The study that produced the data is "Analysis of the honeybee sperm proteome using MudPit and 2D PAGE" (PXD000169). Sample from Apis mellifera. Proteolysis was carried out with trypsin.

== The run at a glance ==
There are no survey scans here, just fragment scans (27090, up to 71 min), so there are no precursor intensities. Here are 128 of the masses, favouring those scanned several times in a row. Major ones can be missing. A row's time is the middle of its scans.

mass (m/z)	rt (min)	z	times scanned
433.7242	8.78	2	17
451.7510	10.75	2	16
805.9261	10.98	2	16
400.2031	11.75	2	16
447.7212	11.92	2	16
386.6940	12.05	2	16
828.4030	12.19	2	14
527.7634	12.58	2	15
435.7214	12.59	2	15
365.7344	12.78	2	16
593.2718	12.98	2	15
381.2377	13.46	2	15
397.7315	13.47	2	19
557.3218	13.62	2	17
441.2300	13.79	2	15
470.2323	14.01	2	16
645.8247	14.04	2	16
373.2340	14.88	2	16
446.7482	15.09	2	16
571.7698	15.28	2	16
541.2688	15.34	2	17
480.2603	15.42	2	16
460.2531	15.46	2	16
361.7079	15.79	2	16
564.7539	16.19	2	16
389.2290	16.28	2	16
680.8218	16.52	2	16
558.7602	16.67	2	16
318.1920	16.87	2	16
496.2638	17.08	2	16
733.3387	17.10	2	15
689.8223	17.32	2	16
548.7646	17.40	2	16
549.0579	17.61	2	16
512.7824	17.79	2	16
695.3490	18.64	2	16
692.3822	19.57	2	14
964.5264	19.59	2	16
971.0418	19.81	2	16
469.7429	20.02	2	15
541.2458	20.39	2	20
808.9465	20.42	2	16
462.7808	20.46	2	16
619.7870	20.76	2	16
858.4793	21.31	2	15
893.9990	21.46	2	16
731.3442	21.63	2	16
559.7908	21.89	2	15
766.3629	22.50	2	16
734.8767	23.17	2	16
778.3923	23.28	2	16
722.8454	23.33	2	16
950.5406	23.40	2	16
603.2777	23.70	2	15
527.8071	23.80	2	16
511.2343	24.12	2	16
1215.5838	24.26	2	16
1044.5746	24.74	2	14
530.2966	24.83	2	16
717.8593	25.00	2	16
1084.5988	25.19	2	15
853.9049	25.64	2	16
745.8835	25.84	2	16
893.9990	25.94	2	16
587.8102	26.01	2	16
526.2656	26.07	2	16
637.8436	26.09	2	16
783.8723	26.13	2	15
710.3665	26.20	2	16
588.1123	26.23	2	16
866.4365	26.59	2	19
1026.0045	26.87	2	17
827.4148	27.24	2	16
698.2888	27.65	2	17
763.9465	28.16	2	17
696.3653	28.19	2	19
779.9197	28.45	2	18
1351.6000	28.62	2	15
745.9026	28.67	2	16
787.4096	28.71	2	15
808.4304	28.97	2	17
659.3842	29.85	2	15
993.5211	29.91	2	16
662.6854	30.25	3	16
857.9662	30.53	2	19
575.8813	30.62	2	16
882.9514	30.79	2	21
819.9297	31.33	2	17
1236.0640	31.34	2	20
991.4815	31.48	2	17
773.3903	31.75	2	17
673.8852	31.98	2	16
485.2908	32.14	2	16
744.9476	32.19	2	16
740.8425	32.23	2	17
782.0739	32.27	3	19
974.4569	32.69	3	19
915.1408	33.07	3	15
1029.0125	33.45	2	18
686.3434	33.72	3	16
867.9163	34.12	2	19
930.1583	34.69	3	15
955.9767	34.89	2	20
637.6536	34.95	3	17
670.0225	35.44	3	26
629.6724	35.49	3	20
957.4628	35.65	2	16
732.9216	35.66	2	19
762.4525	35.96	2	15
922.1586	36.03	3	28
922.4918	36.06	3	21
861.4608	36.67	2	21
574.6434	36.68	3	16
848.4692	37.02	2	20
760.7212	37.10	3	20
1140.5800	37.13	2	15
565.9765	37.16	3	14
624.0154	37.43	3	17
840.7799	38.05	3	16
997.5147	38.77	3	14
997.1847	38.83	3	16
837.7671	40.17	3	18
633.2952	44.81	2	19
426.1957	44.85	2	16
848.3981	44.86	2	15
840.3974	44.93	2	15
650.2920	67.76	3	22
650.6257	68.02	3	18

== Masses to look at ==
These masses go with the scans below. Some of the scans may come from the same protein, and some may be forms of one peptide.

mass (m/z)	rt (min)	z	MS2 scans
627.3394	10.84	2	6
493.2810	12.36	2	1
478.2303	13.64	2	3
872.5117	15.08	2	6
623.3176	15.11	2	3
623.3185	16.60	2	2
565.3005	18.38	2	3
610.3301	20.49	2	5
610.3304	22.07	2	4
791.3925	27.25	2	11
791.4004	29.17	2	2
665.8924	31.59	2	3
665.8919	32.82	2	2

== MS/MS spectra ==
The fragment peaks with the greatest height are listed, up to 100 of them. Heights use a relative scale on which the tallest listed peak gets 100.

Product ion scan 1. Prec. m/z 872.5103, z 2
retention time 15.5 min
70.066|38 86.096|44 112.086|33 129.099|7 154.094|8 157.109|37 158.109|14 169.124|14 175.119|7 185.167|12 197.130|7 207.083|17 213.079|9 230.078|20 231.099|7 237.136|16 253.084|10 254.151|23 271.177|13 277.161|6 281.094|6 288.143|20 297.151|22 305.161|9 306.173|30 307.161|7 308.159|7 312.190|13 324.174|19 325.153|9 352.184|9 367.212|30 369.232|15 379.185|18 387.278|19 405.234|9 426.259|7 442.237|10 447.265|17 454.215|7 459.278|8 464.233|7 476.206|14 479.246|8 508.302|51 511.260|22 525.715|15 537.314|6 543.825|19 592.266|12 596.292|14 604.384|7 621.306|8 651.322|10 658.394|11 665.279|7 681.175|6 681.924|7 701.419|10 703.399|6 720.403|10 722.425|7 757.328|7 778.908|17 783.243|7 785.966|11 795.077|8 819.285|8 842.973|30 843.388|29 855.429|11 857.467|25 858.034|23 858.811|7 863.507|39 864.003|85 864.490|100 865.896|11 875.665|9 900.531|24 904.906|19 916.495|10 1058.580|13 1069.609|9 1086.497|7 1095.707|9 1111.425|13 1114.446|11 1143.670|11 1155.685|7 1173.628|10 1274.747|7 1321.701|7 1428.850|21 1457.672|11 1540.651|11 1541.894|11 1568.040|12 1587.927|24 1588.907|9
Ranking:
#1 RPQAPVAPVVASPSVLR - 0.99
Source protein: Uncharacterized protein LOC102655436 (LOC102655436, A0A7M7MSH4)
Interpreted peaks:
immonium P: 70.066
immonium L/I: 86.096
immonium R-17: 112.086
y1-18: 157.109
y1: 175.119
b2-17: 237.136
y2-17: 271.177
internal-PQA: 297.151
y3: 387.278
b10^2: 508.302
b11^2: 543.825
y6: 658.394
y14^2: 681.924
b7-17: 703.399
b7: 720.403
y16-17^2: 785.966
prec-18^2: 863.507
prec-17^2: 864.003
b11-17: 1069.609
b12-18: 1155.685
b12: 1173.628
y13-17: 1274.747
y16: 1587.927
y16 isotope: 1588.907

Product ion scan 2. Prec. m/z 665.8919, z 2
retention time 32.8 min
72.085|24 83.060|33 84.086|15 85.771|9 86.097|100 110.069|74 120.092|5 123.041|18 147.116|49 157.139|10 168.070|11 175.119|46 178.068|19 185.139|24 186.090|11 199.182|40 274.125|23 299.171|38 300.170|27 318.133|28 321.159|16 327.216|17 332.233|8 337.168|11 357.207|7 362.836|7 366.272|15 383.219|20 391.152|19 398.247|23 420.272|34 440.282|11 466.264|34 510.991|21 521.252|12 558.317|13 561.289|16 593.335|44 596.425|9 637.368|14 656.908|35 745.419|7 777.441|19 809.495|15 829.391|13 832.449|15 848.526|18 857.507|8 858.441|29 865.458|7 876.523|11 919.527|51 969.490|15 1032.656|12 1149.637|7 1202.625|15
Ranking:
#1 QGLIAALAAIAYR - 0.99
Source protein: Uncharacterized protein LOC102655436 (LOC102655436, A0A7M7MSH4)
Interpreted peaks:
immonium L/I: 86.097
b2-18: 168.070
y1: 175.119
b2: 186.090
b3: 299.171
y2-17: 321.159
b5-17: 466.264
y5: 593.335
prec-18^2: 656.908
y7: 777.441
b9: 809.495
y8: 848.526
y9: 919.527
y10: 1032.656

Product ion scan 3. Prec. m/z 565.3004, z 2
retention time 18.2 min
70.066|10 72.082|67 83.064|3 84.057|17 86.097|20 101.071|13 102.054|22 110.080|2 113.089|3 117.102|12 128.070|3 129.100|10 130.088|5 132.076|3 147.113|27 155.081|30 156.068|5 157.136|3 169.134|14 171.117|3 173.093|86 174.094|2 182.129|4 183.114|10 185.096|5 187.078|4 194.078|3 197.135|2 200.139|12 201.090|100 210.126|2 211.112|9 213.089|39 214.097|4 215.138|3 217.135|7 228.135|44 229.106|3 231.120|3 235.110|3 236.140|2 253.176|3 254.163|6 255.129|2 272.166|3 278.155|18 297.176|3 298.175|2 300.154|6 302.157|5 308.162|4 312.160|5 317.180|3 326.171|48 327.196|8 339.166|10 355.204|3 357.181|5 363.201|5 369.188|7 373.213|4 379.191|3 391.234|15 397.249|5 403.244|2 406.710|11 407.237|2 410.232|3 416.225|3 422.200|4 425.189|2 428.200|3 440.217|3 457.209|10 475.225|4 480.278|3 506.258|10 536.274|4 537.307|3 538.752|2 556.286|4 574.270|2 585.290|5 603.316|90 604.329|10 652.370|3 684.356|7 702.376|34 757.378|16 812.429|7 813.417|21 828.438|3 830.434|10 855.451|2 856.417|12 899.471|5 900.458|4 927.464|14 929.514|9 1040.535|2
Ranking:
#1 AEVQVPDLMK - 0.99
Source protein: Uncharacterized protein LOC102655436 (LOC102655436, A0A7M7MSH4)
Interpreted peaks:
immonium P: 70.066
immonium V: 72.082
immonium L/I: 86.097
immonium Q: 101.071
immonium E: 102.054
y1-18: 129.100
y1-17: 130.088
y1: 147.113
a2: 173.093
a2 isotope: 174.094
internal-VQ-28: 200.139
b2: 201.090
internal-PD: 213.089
internal-VQ: 228.135
a3: 272.166
y2: 278.155
b3: 300.154
y5^2: 302.157
internal-PDL: 326.171
internal-VQV: 327.196
y3: 391.234
y7-18^2: 406.710
b4: 428.200
internal-QVPD: 440.217
internal-PDLM: 457.209
y4: 506.258
prec-18^2: 556.286
y5-18: 585.290
y5: 603.316
y5 isotope: 604.329
y6-18: 684.356
y6: 702.376
y7-18: 812.429
y7-17: 813.417
y7: 830.434
y8: 929.514
y9-18: 1040.535

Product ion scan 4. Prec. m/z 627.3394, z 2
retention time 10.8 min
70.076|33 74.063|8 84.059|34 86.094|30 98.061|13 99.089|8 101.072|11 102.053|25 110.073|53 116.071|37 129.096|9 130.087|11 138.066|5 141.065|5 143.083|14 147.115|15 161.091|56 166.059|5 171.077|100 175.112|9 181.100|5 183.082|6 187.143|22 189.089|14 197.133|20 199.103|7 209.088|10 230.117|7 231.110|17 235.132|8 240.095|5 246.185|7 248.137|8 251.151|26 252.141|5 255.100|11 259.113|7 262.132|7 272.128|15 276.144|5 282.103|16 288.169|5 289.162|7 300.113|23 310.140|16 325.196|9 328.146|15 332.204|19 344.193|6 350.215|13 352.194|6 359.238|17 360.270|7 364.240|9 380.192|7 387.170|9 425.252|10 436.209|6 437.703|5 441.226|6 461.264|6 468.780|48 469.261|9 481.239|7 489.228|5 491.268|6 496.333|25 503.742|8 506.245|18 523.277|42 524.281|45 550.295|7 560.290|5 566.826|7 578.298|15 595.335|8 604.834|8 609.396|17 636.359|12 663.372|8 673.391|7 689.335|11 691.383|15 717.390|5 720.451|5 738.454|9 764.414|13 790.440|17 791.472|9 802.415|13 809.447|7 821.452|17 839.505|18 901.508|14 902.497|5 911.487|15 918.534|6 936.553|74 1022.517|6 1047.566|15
Ranking:
#1 STEPTELHLVK - 0.99
Source protein: Uncharacterized protein LOC102655436 (LOC102655436, A0A7M7MSH4)
Interpreted peaks:
immonium T: 74.063
immonium L/I: 86.094
immonium E: 102.053
immonium H: 110.073
y1-17: 130.087
y1: 147.115
a2: 161.091
b2-18: 171.077
b2: 189.089
y2: 246.185
b3-18: 300.113
internal-LHL: 364.240
internal-ELH: 380.192
y8^2: 468.780
internal-TELH: 481.239
y4: 496.333
y9-18^2: 524.281
internal-PTELH: 578.298
y5: 609.396
internal-PTELHL: 691.383
y6-18: 720.451
y6: 738.454
y7: 839.505
y8-18: 918.534
y8: 936.553
y9-18: 1047.566

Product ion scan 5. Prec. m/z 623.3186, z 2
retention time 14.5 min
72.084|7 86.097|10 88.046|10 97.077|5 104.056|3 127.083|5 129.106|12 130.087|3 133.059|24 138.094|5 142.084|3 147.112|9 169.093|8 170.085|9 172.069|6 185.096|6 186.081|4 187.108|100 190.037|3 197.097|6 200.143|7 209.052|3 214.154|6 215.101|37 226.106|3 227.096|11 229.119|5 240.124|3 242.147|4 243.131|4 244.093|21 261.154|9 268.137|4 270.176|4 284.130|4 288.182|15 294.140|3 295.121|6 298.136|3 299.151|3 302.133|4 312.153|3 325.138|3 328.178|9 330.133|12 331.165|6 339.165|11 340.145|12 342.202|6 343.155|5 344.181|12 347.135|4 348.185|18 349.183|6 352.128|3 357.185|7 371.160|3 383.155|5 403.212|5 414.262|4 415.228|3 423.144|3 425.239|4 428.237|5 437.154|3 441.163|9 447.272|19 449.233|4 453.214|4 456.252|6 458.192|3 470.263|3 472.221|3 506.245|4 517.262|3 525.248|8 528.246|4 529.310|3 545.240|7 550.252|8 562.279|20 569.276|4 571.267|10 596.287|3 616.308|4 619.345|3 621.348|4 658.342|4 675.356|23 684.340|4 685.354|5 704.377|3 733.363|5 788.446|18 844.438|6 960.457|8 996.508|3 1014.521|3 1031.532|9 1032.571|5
Ranking:
#1 DVDQLIDVSNK - 0.99
Source protein: Uncharacterized protein LOC102655436 (LOC102655436, A0A7M7MSH4)
Interpreted peaks:
immonium L/I: 86.097
y1-17: 130.087
y1: 147.112
a2: 187.108
internal-QL-28: 214.154
b2: 215.101
internal-ID: 229.119
internal-QL: 242.147
internal-DQ: 244.093
y2: 261.154
a3: 302.133
internal-LID: 342.202
internal-VDQ: 343.155
y3: 348.185
y3 isotope: 349.183
b4-17: 441.163
internal-DQLI: 470.263
y5: 562.279
b5: 571.267
y6-17: 658.342
y6: 675.356
y7: 788.446
y9: 1031.532

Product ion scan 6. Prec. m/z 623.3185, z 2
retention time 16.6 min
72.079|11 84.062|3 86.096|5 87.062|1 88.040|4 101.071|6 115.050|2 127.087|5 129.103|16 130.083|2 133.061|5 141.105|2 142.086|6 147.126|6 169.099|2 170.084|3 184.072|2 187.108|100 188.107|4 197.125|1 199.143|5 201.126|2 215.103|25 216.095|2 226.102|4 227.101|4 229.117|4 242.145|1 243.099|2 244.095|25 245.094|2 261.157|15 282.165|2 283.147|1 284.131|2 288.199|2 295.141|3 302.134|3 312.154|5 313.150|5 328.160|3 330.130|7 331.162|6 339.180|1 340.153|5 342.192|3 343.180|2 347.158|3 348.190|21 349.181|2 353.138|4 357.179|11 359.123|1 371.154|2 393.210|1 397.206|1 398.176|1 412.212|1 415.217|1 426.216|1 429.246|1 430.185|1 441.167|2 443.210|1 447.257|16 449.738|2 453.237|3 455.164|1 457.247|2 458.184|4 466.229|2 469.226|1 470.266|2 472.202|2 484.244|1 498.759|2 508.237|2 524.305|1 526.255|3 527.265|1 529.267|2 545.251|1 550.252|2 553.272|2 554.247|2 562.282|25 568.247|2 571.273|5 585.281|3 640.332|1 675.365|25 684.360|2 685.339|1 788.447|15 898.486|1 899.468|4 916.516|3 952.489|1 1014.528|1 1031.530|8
The same precursor as scan 5, but 2 min later. The peaks in common include that scan's b2, b5, y2, y3, y5, y6, y7 and y9.
Ranking:
#1 DVDQLIDVSNK - 0.99
Source protein: Uncharacterized protein LOC102655436 (LOC102655436, A0A7M7MSH4)
Interpreted peaks:
immonium V: 72.079
immonium L/I: 86.096
a1: 88.040
immonium Q: 101.071
y1-18: 129.103
y1-17: 130.083
a2: 187.108
internal-ID-28: 201.126
b2: 215.103
internal-DQ-28: 216.095
internal-ID: 229.117
internal-DQ: 244.095
internal-DQ isotope: 245.094
y2: 261.157
a3: 302.134
b3: 330.130
y3-17: 331.162
y3: 348.190
internal-DQL: 357.179
internal-IDVS: 415.217
y4-18: 429.246
b4-17: 441.167
y4: 447.257
b4: 458.184
internal-DQLI: 470.266
y5-17: 545.251
b5-18: 553.272
b5-17: 554.247
y5: 562.282
b5: 571.273
y6: 675.365
b6: 684.360
y7: 788.447
y8-17: 899.468
y8: 916.516
y9-17: 1014.528
y9: 1031.530

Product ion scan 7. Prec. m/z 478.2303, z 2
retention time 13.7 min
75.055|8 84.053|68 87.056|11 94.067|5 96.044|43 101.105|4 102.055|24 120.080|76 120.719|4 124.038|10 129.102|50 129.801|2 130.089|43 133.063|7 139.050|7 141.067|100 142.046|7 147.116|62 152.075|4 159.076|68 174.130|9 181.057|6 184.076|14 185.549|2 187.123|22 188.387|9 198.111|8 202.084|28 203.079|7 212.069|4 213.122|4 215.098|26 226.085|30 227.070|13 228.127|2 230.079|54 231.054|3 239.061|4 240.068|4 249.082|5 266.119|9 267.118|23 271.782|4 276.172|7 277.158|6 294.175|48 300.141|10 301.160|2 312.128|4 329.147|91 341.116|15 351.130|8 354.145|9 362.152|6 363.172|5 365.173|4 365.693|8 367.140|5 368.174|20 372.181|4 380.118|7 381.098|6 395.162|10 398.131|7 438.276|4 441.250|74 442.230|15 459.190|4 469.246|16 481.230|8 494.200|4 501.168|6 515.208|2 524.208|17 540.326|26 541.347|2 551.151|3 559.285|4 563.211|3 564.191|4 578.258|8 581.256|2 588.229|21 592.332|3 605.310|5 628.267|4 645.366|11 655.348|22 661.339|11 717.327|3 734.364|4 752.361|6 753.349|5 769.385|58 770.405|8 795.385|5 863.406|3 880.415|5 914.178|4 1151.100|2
Ranking:
#1 GENDVFFK - 0.99
Source protein: Uncharacterized protein LOC102655436 (LOC102655436, A0A7M7MSH4)
Interpreted peaks:
immonium N: 87.056
immonium K: 101.105
immonium E: 102.055
immonium F: 120.080
y1-18: 129.102
y1-17: 130.089
y1: 147.116
a2: 159.076
y2-18: 276.172
y2-17: 277.158
y2: 294.175
internal-NDV: 329.147
b4-18: 398.131
y3: 441.250
b5: 515.208
y4: 540.326
y5: 655.348
y6-17: 752.361
y6: 769.385
y7-18: 880.415

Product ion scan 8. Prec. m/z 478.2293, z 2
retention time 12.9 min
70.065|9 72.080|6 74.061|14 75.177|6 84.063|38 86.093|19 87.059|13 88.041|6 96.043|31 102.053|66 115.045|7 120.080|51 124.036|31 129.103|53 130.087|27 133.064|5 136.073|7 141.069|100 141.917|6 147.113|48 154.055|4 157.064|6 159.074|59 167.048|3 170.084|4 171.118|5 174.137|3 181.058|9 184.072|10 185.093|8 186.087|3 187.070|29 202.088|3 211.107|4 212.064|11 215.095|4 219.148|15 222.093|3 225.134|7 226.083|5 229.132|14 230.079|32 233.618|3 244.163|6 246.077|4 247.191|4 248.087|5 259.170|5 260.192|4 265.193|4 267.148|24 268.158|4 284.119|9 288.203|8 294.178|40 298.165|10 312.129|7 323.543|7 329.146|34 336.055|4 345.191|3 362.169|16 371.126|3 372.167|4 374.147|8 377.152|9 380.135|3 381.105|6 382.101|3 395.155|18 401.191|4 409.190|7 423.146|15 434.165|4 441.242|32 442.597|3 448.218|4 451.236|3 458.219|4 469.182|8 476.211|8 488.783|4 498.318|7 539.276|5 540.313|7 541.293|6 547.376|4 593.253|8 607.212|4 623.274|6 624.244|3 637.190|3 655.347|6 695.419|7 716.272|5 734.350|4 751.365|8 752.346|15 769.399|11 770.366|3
Same precursor as scan 7. Recurring here: that scan's y1, y2, y3, y4, y5 and y6.
Ranking:
#1 GENDVFFK - 0.99
Source protein: Uncharacterized protein LOC102655436 (LOC102655436, A0A7M7MSH4)
Interpreted peaks:
immonium V: 72.080
immonium D: 88.041
immonium E: 102.053
immonium F: 120.080
y1-18: 129.103
y1-17: 130.087
y1: 147.113
a2: 159.074
b2: 187.070
y2: 294.178
internal-NDV: 329.146
internal-DVF: 362.169
y3: 441.242
internal-NDVF: 476.211
y4: 540.313
y5: 655.347
y6-18: 751.365
y6-17: 752.346
y6: 769.399

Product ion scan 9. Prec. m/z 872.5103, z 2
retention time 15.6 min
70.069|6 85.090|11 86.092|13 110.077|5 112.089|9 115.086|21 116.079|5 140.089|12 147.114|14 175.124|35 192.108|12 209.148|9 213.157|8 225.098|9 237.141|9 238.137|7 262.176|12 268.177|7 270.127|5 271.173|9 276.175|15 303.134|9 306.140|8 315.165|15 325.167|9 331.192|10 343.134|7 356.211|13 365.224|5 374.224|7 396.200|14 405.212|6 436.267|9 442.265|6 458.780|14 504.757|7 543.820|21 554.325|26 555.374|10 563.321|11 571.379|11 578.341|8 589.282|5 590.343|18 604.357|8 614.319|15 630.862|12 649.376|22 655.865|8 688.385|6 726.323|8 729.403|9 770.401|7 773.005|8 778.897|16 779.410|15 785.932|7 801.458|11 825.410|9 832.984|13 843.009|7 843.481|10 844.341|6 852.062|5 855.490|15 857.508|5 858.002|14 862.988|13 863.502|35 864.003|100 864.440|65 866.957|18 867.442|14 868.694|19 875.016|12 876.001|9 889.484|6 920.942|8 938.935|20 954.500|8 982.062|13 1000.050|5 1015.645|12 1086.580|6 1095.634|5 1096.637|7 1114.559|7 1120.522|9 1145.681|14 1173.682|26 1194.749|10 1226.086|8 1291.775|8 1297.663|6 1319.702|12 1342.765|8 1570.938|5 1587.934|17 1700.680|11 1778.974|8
Same precursor as scan 1 and at about the same time. Recurring here: scan 1's b11^2, y1 and y16.
Ranking:
#1 RPQAPVAPVVASPSVLR - 0.99
Source protein: Uncharacterized protein LOC102655436 (LOC102655436, A0A7M7MSH4)
Interpreted peaks:
immonium R-17: 112.089
y1: 175.124
b2-17: 237.141
y2-17: 271.173
internal-PVAP: 365.224
b9^2: 458.780
b11^2: 543.820
y5-17: 554.325
y5: 571.379
b12-18^2: 578.341
b6: 649.376
y7: 729.403
y16-17^2: 785.932
prec-18^2: 863.502
prec-17^2: 864.003
b10: 1015.645
y11: 1095.634
y11 isotope: 1096.637
a12: 1145.681
b12: 1173.682
y12: 1194.749
y13: 1291.775
y16-17: 1570.938
y16: 1587.934

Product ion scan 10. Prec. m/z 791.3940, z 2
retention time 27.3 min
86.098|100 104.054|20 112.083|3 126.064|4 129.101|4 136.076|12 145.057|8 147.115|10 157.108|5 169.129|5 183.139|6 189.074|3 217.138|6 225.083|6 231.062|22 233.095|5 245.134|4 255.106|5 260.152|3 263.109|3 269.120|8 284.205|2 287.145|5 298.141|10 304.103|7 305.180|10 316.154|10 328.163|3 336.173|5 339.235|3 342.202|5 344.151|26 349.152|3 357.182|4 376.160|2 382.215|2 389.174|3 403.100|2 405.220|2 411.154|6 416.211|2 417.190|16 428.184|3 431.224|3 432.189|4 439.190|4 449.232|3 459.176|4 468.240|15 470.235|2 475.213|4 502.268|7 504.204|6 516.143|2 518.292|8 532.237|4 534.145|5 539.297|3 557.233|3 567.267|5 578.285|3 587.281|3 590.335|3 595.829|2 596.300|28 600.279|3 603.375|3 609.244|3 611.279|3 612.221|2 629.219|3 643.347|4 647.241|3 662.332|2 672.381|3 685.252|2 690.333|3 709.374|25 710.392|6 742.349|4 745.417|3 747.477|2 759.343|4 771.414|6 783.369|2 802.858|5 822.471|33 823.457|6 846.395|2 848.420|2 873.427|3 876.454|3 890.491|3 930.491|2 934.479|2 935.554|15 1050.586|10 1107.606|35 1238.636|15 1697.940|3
Ranking:
#1 DDIMGDIILGAYSAK - 0.99
Source protein: Uncharacterized protein LOC102655436 (LOC102655436, A0A7M7MSH4)
Interpreted peaks:
immonium L/I: 86.098
immonium M: 104.054
y1-18: 129.101
immonium Y: 136.076
y1: 147.115
internal-IM-28: 217.138
b2: 231.062
internal-IM: 245.134
y3: 305.180
a3: 316.154
internal-DII: 342.202
b3: 344.151
internal-LGAY: 405.220
y4: 468.240
y5: 539.297
y6-18: 578.285
y6: 596.300
b6-18: 629.219
b6: 647.241
y7: 709.374
y8: 822.471
b8: 873.427
y9: 935.554
y10: 1050.586
y11: 1107.606
y12: 1238.636

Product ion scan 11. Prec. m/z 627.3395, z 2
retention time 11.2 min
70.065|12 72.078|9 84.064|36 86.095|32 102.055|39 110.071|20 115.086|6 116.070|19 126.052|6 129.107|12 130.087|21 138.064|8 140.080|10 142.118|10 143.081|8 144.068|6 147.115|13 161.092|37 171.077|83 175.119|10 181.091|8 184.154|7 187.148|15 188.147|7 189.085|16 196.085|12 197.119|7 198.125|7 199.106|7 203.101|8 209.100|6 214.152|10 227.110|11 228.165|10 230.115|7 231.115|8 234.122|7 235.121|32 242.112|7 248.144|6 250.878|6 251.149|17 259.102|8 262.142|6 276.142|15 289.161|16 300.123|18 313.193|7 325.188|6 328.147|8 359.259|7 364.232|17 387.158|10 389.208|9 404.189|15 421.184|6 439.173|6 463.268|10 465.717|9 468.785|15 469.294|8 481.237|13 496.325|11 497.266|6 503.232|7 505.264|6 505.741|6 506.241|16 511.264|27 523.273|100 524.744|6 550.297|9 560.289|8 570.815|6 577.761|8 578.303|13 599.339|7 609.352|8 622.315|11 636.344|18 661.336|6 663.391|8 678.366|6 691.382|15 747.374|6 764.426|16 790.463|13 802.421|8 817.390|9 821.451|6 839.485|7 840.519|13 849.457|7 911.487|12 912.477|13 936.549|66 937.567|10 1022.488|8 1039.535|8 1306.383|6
Same precursor as scan 4 and at about the same time. Shared peaks include scan 4's b2, y1, y4, y8 and y8^2.
Ranking:
#1 STEPTELHLVK - 0.99
Source protein: Uncharacterized protein LOC102655436 (LOC102655436, A0A7M7MSH4)
Interpreted peaks:
immonium P: 70.065
immonium L/I: 86.095
immonium E: 102.055
immonium H: 110.071
y1-17: 130.087
y1: 147.115
a2: 161.092
b2-18: 171.077
b2: 189.085
b3-18: 300.123
internal-TEP: 328.147
y3: 359.259
internal-LHL: 364.232
y8^2: 468.785
y8^2 isotope: 469.294
internal-TELH: 481.237
y4: 496.325
internal-PTELHL: 691.382
y7: 839.485
y8: 936.549
y8 isotope: 937.567

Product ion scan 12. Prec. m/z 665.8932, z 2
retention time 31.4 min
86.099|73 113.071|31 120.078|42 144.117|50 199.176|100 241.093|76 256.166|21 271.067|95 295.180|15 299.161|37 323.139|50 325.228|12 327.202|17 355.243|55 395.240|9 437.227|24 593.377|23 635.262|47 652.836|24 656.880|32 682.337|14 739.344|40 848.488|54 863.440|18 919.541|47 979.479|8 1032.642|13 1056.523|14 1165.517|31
Ranking:
#1 QGLIAALAAIAYR - 0.90
Source protein: Uncharacterized protein LOC102655436 (LOC102655436, A0A7M7MSH4)
Interpreted peaks:
immonium L/I: 86.099
internal-IAA: 256.166
b3: 299.161
internal-AALA: 327.202
b4-17: 395.240
y12-17^2: 593.377
prec-18^2: 656.880
y8: 848.488
y9: 919.541
y10: 1032.642

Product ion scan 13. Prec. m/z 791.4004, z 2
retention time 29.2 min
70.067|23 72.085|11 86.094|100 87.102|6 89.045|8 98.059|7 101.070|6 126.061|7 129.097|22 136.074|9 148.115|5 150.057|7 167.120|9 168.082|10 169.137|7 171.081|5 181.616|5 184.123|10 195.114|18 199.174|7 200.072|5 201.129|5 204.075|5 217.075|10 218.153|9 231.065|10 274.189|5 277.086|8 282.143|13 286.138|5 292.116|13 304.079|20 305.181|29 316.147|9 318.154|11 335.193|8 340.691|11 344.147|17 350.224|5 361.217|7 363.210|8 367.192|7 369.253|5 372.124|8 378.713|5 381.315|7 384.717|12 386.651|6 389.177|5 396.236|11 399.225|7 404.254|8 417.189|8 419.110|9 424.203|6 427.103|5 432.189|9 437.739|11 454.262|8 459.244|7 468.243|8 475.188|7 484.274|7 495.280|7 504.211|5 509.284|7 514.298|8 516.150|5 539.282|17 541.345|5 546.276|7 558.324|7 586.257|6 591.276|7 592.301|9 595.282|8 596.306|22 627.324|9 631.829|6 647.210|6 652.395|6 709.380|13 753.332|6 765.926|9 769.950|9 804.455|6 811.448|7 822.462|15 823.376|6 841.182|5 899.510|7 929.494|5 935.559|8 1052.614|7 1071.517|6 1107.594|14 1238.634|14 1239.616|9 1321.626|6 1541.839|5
Same precursor as scan 10, but 2 min later. Shared peaks include scan 10's y3, y4, y6, y7, y8, y9, y11 and y12.
Ranking:
#1 DDIMGDIILGAYSAK - 0.90
Source protein: Uncharacterized protein LOC102655436 (LOC102655436, A0A7M7MSH4)
Interpreted peaks:
immonium L/I: 86.094
immonium Y: 136.074
y2-17: 201.129
y2: 218.153
b2: 231.065
internal-GDI: 286.138
y3: 305.181
a3: 316.147
b3: 344.147
internal-GDII: 399.225
y4: 468.243
b4: 475.188
y5: 539.282
y6: 596.306
b6: 647.210
y7: 709.380
y8-18: 804.455
y8: 822.462
y9: 935.559
y11: 1107.594
y12: 1238.634

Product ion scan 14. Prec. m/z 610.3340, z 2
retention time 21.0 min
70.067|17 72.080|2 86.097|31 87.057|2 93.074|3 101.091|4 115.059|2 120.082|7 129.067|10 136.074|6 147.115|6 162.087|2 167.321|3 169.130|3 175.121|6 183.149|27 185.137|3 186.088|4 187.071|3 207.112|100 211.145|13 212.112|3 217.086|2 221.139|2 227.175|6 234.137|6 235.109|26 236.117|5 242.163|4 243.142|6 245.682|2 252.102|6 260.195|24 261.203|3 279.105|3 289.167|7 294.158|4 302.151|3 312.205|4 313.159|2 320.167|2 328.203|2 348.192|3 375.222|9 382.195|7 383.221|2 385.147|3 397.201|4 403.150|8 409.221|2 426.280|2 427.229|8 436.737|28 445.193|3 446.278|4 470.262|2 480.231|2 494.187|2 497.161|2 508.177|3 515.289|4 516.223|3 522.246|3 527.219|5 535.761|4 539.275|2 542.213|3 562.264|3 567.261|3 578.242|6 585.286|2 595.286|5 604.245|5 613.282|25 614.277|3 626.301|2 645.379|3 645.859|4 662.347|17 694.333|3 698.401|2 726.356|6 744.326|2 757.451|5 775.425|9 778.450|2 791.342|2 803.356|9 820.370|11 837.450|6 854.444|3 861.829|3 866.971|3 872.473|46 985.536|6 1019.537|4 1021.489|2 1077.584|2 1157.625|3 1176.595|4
Ranking:
#1 SFLPITDADLK - 0.99
Source protein: Uncharacterized protein LOC102655436 (LOC102655436, A0A7M7MSH4)
Interpreted peaks:
immonium P: 70.067
immonium L/I: 86.097
immonium F: 120.082
y1: 147.115
internal-LP-28: 183.149
internal-DA: 187.071
a2: 207.112
internal-LP: 211.145
internal-TD: 217.086
b2: 235.109
b2 isotope: 236.117
y2: 260.195
y2 isotope: 261.203
b3: 348.192
y3: 375.222
internal-TDAD: 403.150
b4-18: 427.229
y8^2: 436.737
y4: 446.278
internal-PITDAD: 613.282
internal-PITDAD isotope: 614.277
y6: 662.347
y7: 775.425
y8-18: 854.444
y8: 872.473
y9: 985.536

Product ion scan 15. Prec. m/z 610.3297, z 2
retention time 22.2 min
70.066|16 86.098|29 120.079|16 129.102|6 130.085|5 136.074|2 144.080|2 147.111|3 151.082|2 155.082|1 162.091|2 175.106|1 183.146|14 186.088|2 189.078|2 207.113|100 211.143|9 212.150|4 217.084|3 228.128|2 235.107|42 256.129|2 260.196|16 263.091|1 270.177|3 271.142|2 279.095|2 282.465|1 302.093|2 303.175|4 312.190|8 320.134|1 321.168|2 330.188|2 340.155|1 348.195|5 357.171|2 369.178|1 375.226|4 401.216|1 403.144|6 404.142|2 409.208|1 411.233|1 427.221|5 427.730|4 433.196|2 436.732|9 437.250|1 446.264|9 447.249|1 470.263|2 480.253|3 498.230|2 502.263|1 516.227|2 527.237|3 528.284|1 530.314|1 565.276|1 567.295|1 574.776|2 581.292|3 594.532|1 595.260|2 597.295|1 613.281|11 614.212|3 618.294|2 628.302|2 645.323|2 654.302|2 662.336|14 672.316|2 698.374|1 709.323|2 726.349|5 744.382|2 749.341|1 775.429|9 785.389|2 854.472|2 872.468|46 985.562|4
Same precursor as scan 14. Shared peaks include that scan's b3, y1, y2, y3, y6, y7, y8 and y8^2.
Ranking:
#1 SFLPITDADLK - 0.99
Source protein: Uncharacterized protein LOC102655436 (LOC102655436, A0A7M7MSH4)
Interpreted peaks:
immonium P: 70.066
immonium L/I: 86.098
immonium F: 120.079
y1-18: 129.102
y1-17: 130.085
y1: 147.111
internal-LP-28: 183.146
a2: 207.113
internal-LP: 211.143
internal-TD: 217.084
b2: 235.107
y2: 260.196
internal-DAD: 302.093
internal-PIT: 312.190
b3-18: 330.188
b3: 348.195
y3: 375.226
internal-TDAD: 403.144
internal-TDAD isotope: 404.142
b4-18: 427.221
y8-18^2: 427.730
y8^2: 436.732
y4: 446.264
internal-PITDAD: 613.281
y6-17: 645.323
y6: 662.336
y7: 775.429
y8-18: 854.472
y8: 872.468
y9: 985.562

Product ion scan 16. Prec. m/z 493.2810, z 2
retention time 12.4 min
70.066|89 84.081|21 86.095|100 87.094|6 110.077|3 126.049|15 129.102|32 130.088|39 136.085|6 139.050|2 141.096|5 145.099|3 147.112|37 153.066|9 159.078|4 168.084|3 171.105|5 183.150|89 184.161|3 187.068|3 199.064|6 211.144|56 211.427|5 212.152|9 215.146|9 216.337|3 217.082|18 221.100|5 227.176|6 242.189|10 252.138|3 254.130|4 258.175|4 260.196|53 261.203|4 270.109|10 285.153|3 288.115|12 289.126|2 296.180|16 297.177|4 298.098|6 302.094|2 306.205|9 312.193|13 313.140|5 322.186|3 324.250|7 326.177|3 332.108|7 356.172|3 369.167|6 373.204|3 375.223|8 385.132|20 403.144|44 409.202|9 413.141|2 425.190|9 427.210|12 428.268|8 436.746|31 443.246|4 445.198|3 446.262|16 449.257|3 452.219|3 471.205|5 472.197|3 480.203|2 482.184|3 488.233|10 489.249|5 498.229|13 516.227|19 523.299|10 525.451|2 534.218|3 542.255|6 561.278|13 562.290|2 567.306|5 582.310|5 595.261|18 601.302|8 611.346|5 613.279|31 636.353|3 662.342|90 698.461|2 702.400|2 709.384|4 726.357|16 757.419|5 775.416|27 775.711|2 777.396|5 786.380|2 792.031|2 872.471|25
Relative to scan 15, the neutral mass is about 234.10 Da lighter. Recurring here: scan 15's y1, y2, y3, y4, y6, y7 and y8.
Ranking:
#1 LPITDADLK - 0.99
Source protein: Uncharacterized protein LOC102655436 (LOC102655436, A0A7M7MSH4)
Interpreted peaks:
immonium P: 70.066
immonium K-17: 84.081
immonium L/I: 86.095
y1-18: 129.102
y1-17: 130.088
y1: 147.112
internal-DA-28: 159.078
a2: 183.150
internal-DA: 187.068
b2: 211.144
b2 isotope: 212.152
internal-TD: 217.082
y2-18: 242.189
y2: 260.196
y2 isotope: 261.203
internal-TDA-18: 270.109
internal-TDA: 288.115
internal-DAD: 302.094
internal-PIT: 312.193
y3: 375.223
internal-TDAD: 403.144
y8^2: 436.746
y4: 446.262
y5: 561.278
y5 isotope: 562.290
b6: 611.346
internal-PITDAD: 613.279
y6: 662.342
b7: 726.357
y7-18: 757.419
y7: 775.416
y8: 872.471

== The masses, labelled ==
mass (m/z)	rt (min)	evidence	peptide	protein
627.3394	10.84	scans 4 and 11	STEPTELHLVK	Uncharacterized protein LOC102655436 (A0A7M7MSH4)
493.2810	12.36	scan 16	LPITDADLK	Uncharacterized protein LOC102655436 (A0A7M7MSH4)
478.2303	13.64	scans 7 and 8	GENDVFFK	Uncharacterized protein LOC102655436 (A0A7M7MSH4)
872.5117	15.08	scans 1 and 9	RPQAPVAPVVASPSVLR	Uncharacterized protein LOC102655436 (A0A7M7MSH4)
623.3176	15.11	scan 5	DVDQLIDVSNK	Uncharacterized protein LOC102655436 (A0A7M7MSH4)
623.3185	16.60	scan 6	DVDQLIDVSNK	Uncharacterized protein LOC102655436 (A0A7M7MSH4)
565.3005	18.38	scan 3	AEVQVPDLMK	Uncharacterized protein LOC102655436 (A0A7M7MSH4)
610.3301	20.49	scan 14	SFLPITDADLK	Uncharacterized protein LOC102655436 (A0A7M7MSH4)
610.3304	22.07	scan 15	SFLPITDADLK	Uncharacterized protein LOC102655436 (A0A7M7MSH4)
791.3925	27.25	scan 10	DDIMGDIILGAYSAK	Uncharacterized protein LOC102655436 (A0A7M7MSH4)
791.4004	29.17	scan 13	DDIMGDIILGAYSAK	Uncharacterized protein LOC102655436 (A0A7M7MSH4)
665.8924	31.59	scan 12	QGLIAALAAIAYR	Uncharacterized protein LOC102655436 (A0A7M7MSH4)
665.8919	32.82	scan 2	QGLIAALAAIAYR	Uncharacterized protein LOC102655436 (A0A7M7MSH4)

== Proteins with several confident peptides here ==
- Scans 1, 2, 3, 4, 5, 6, 7, 8, 9, 10, 11, 12, 13, 14, 15 and 16: 9 peptides of Uncharacterized protein LOC102655436 (LOC102655436, A0A7M7MSH4). These scans cover residues 198-208, 409-423, 565-581, 604-613, 717-729, 741-751, 815-822 and 951-961 of its 2578 residues.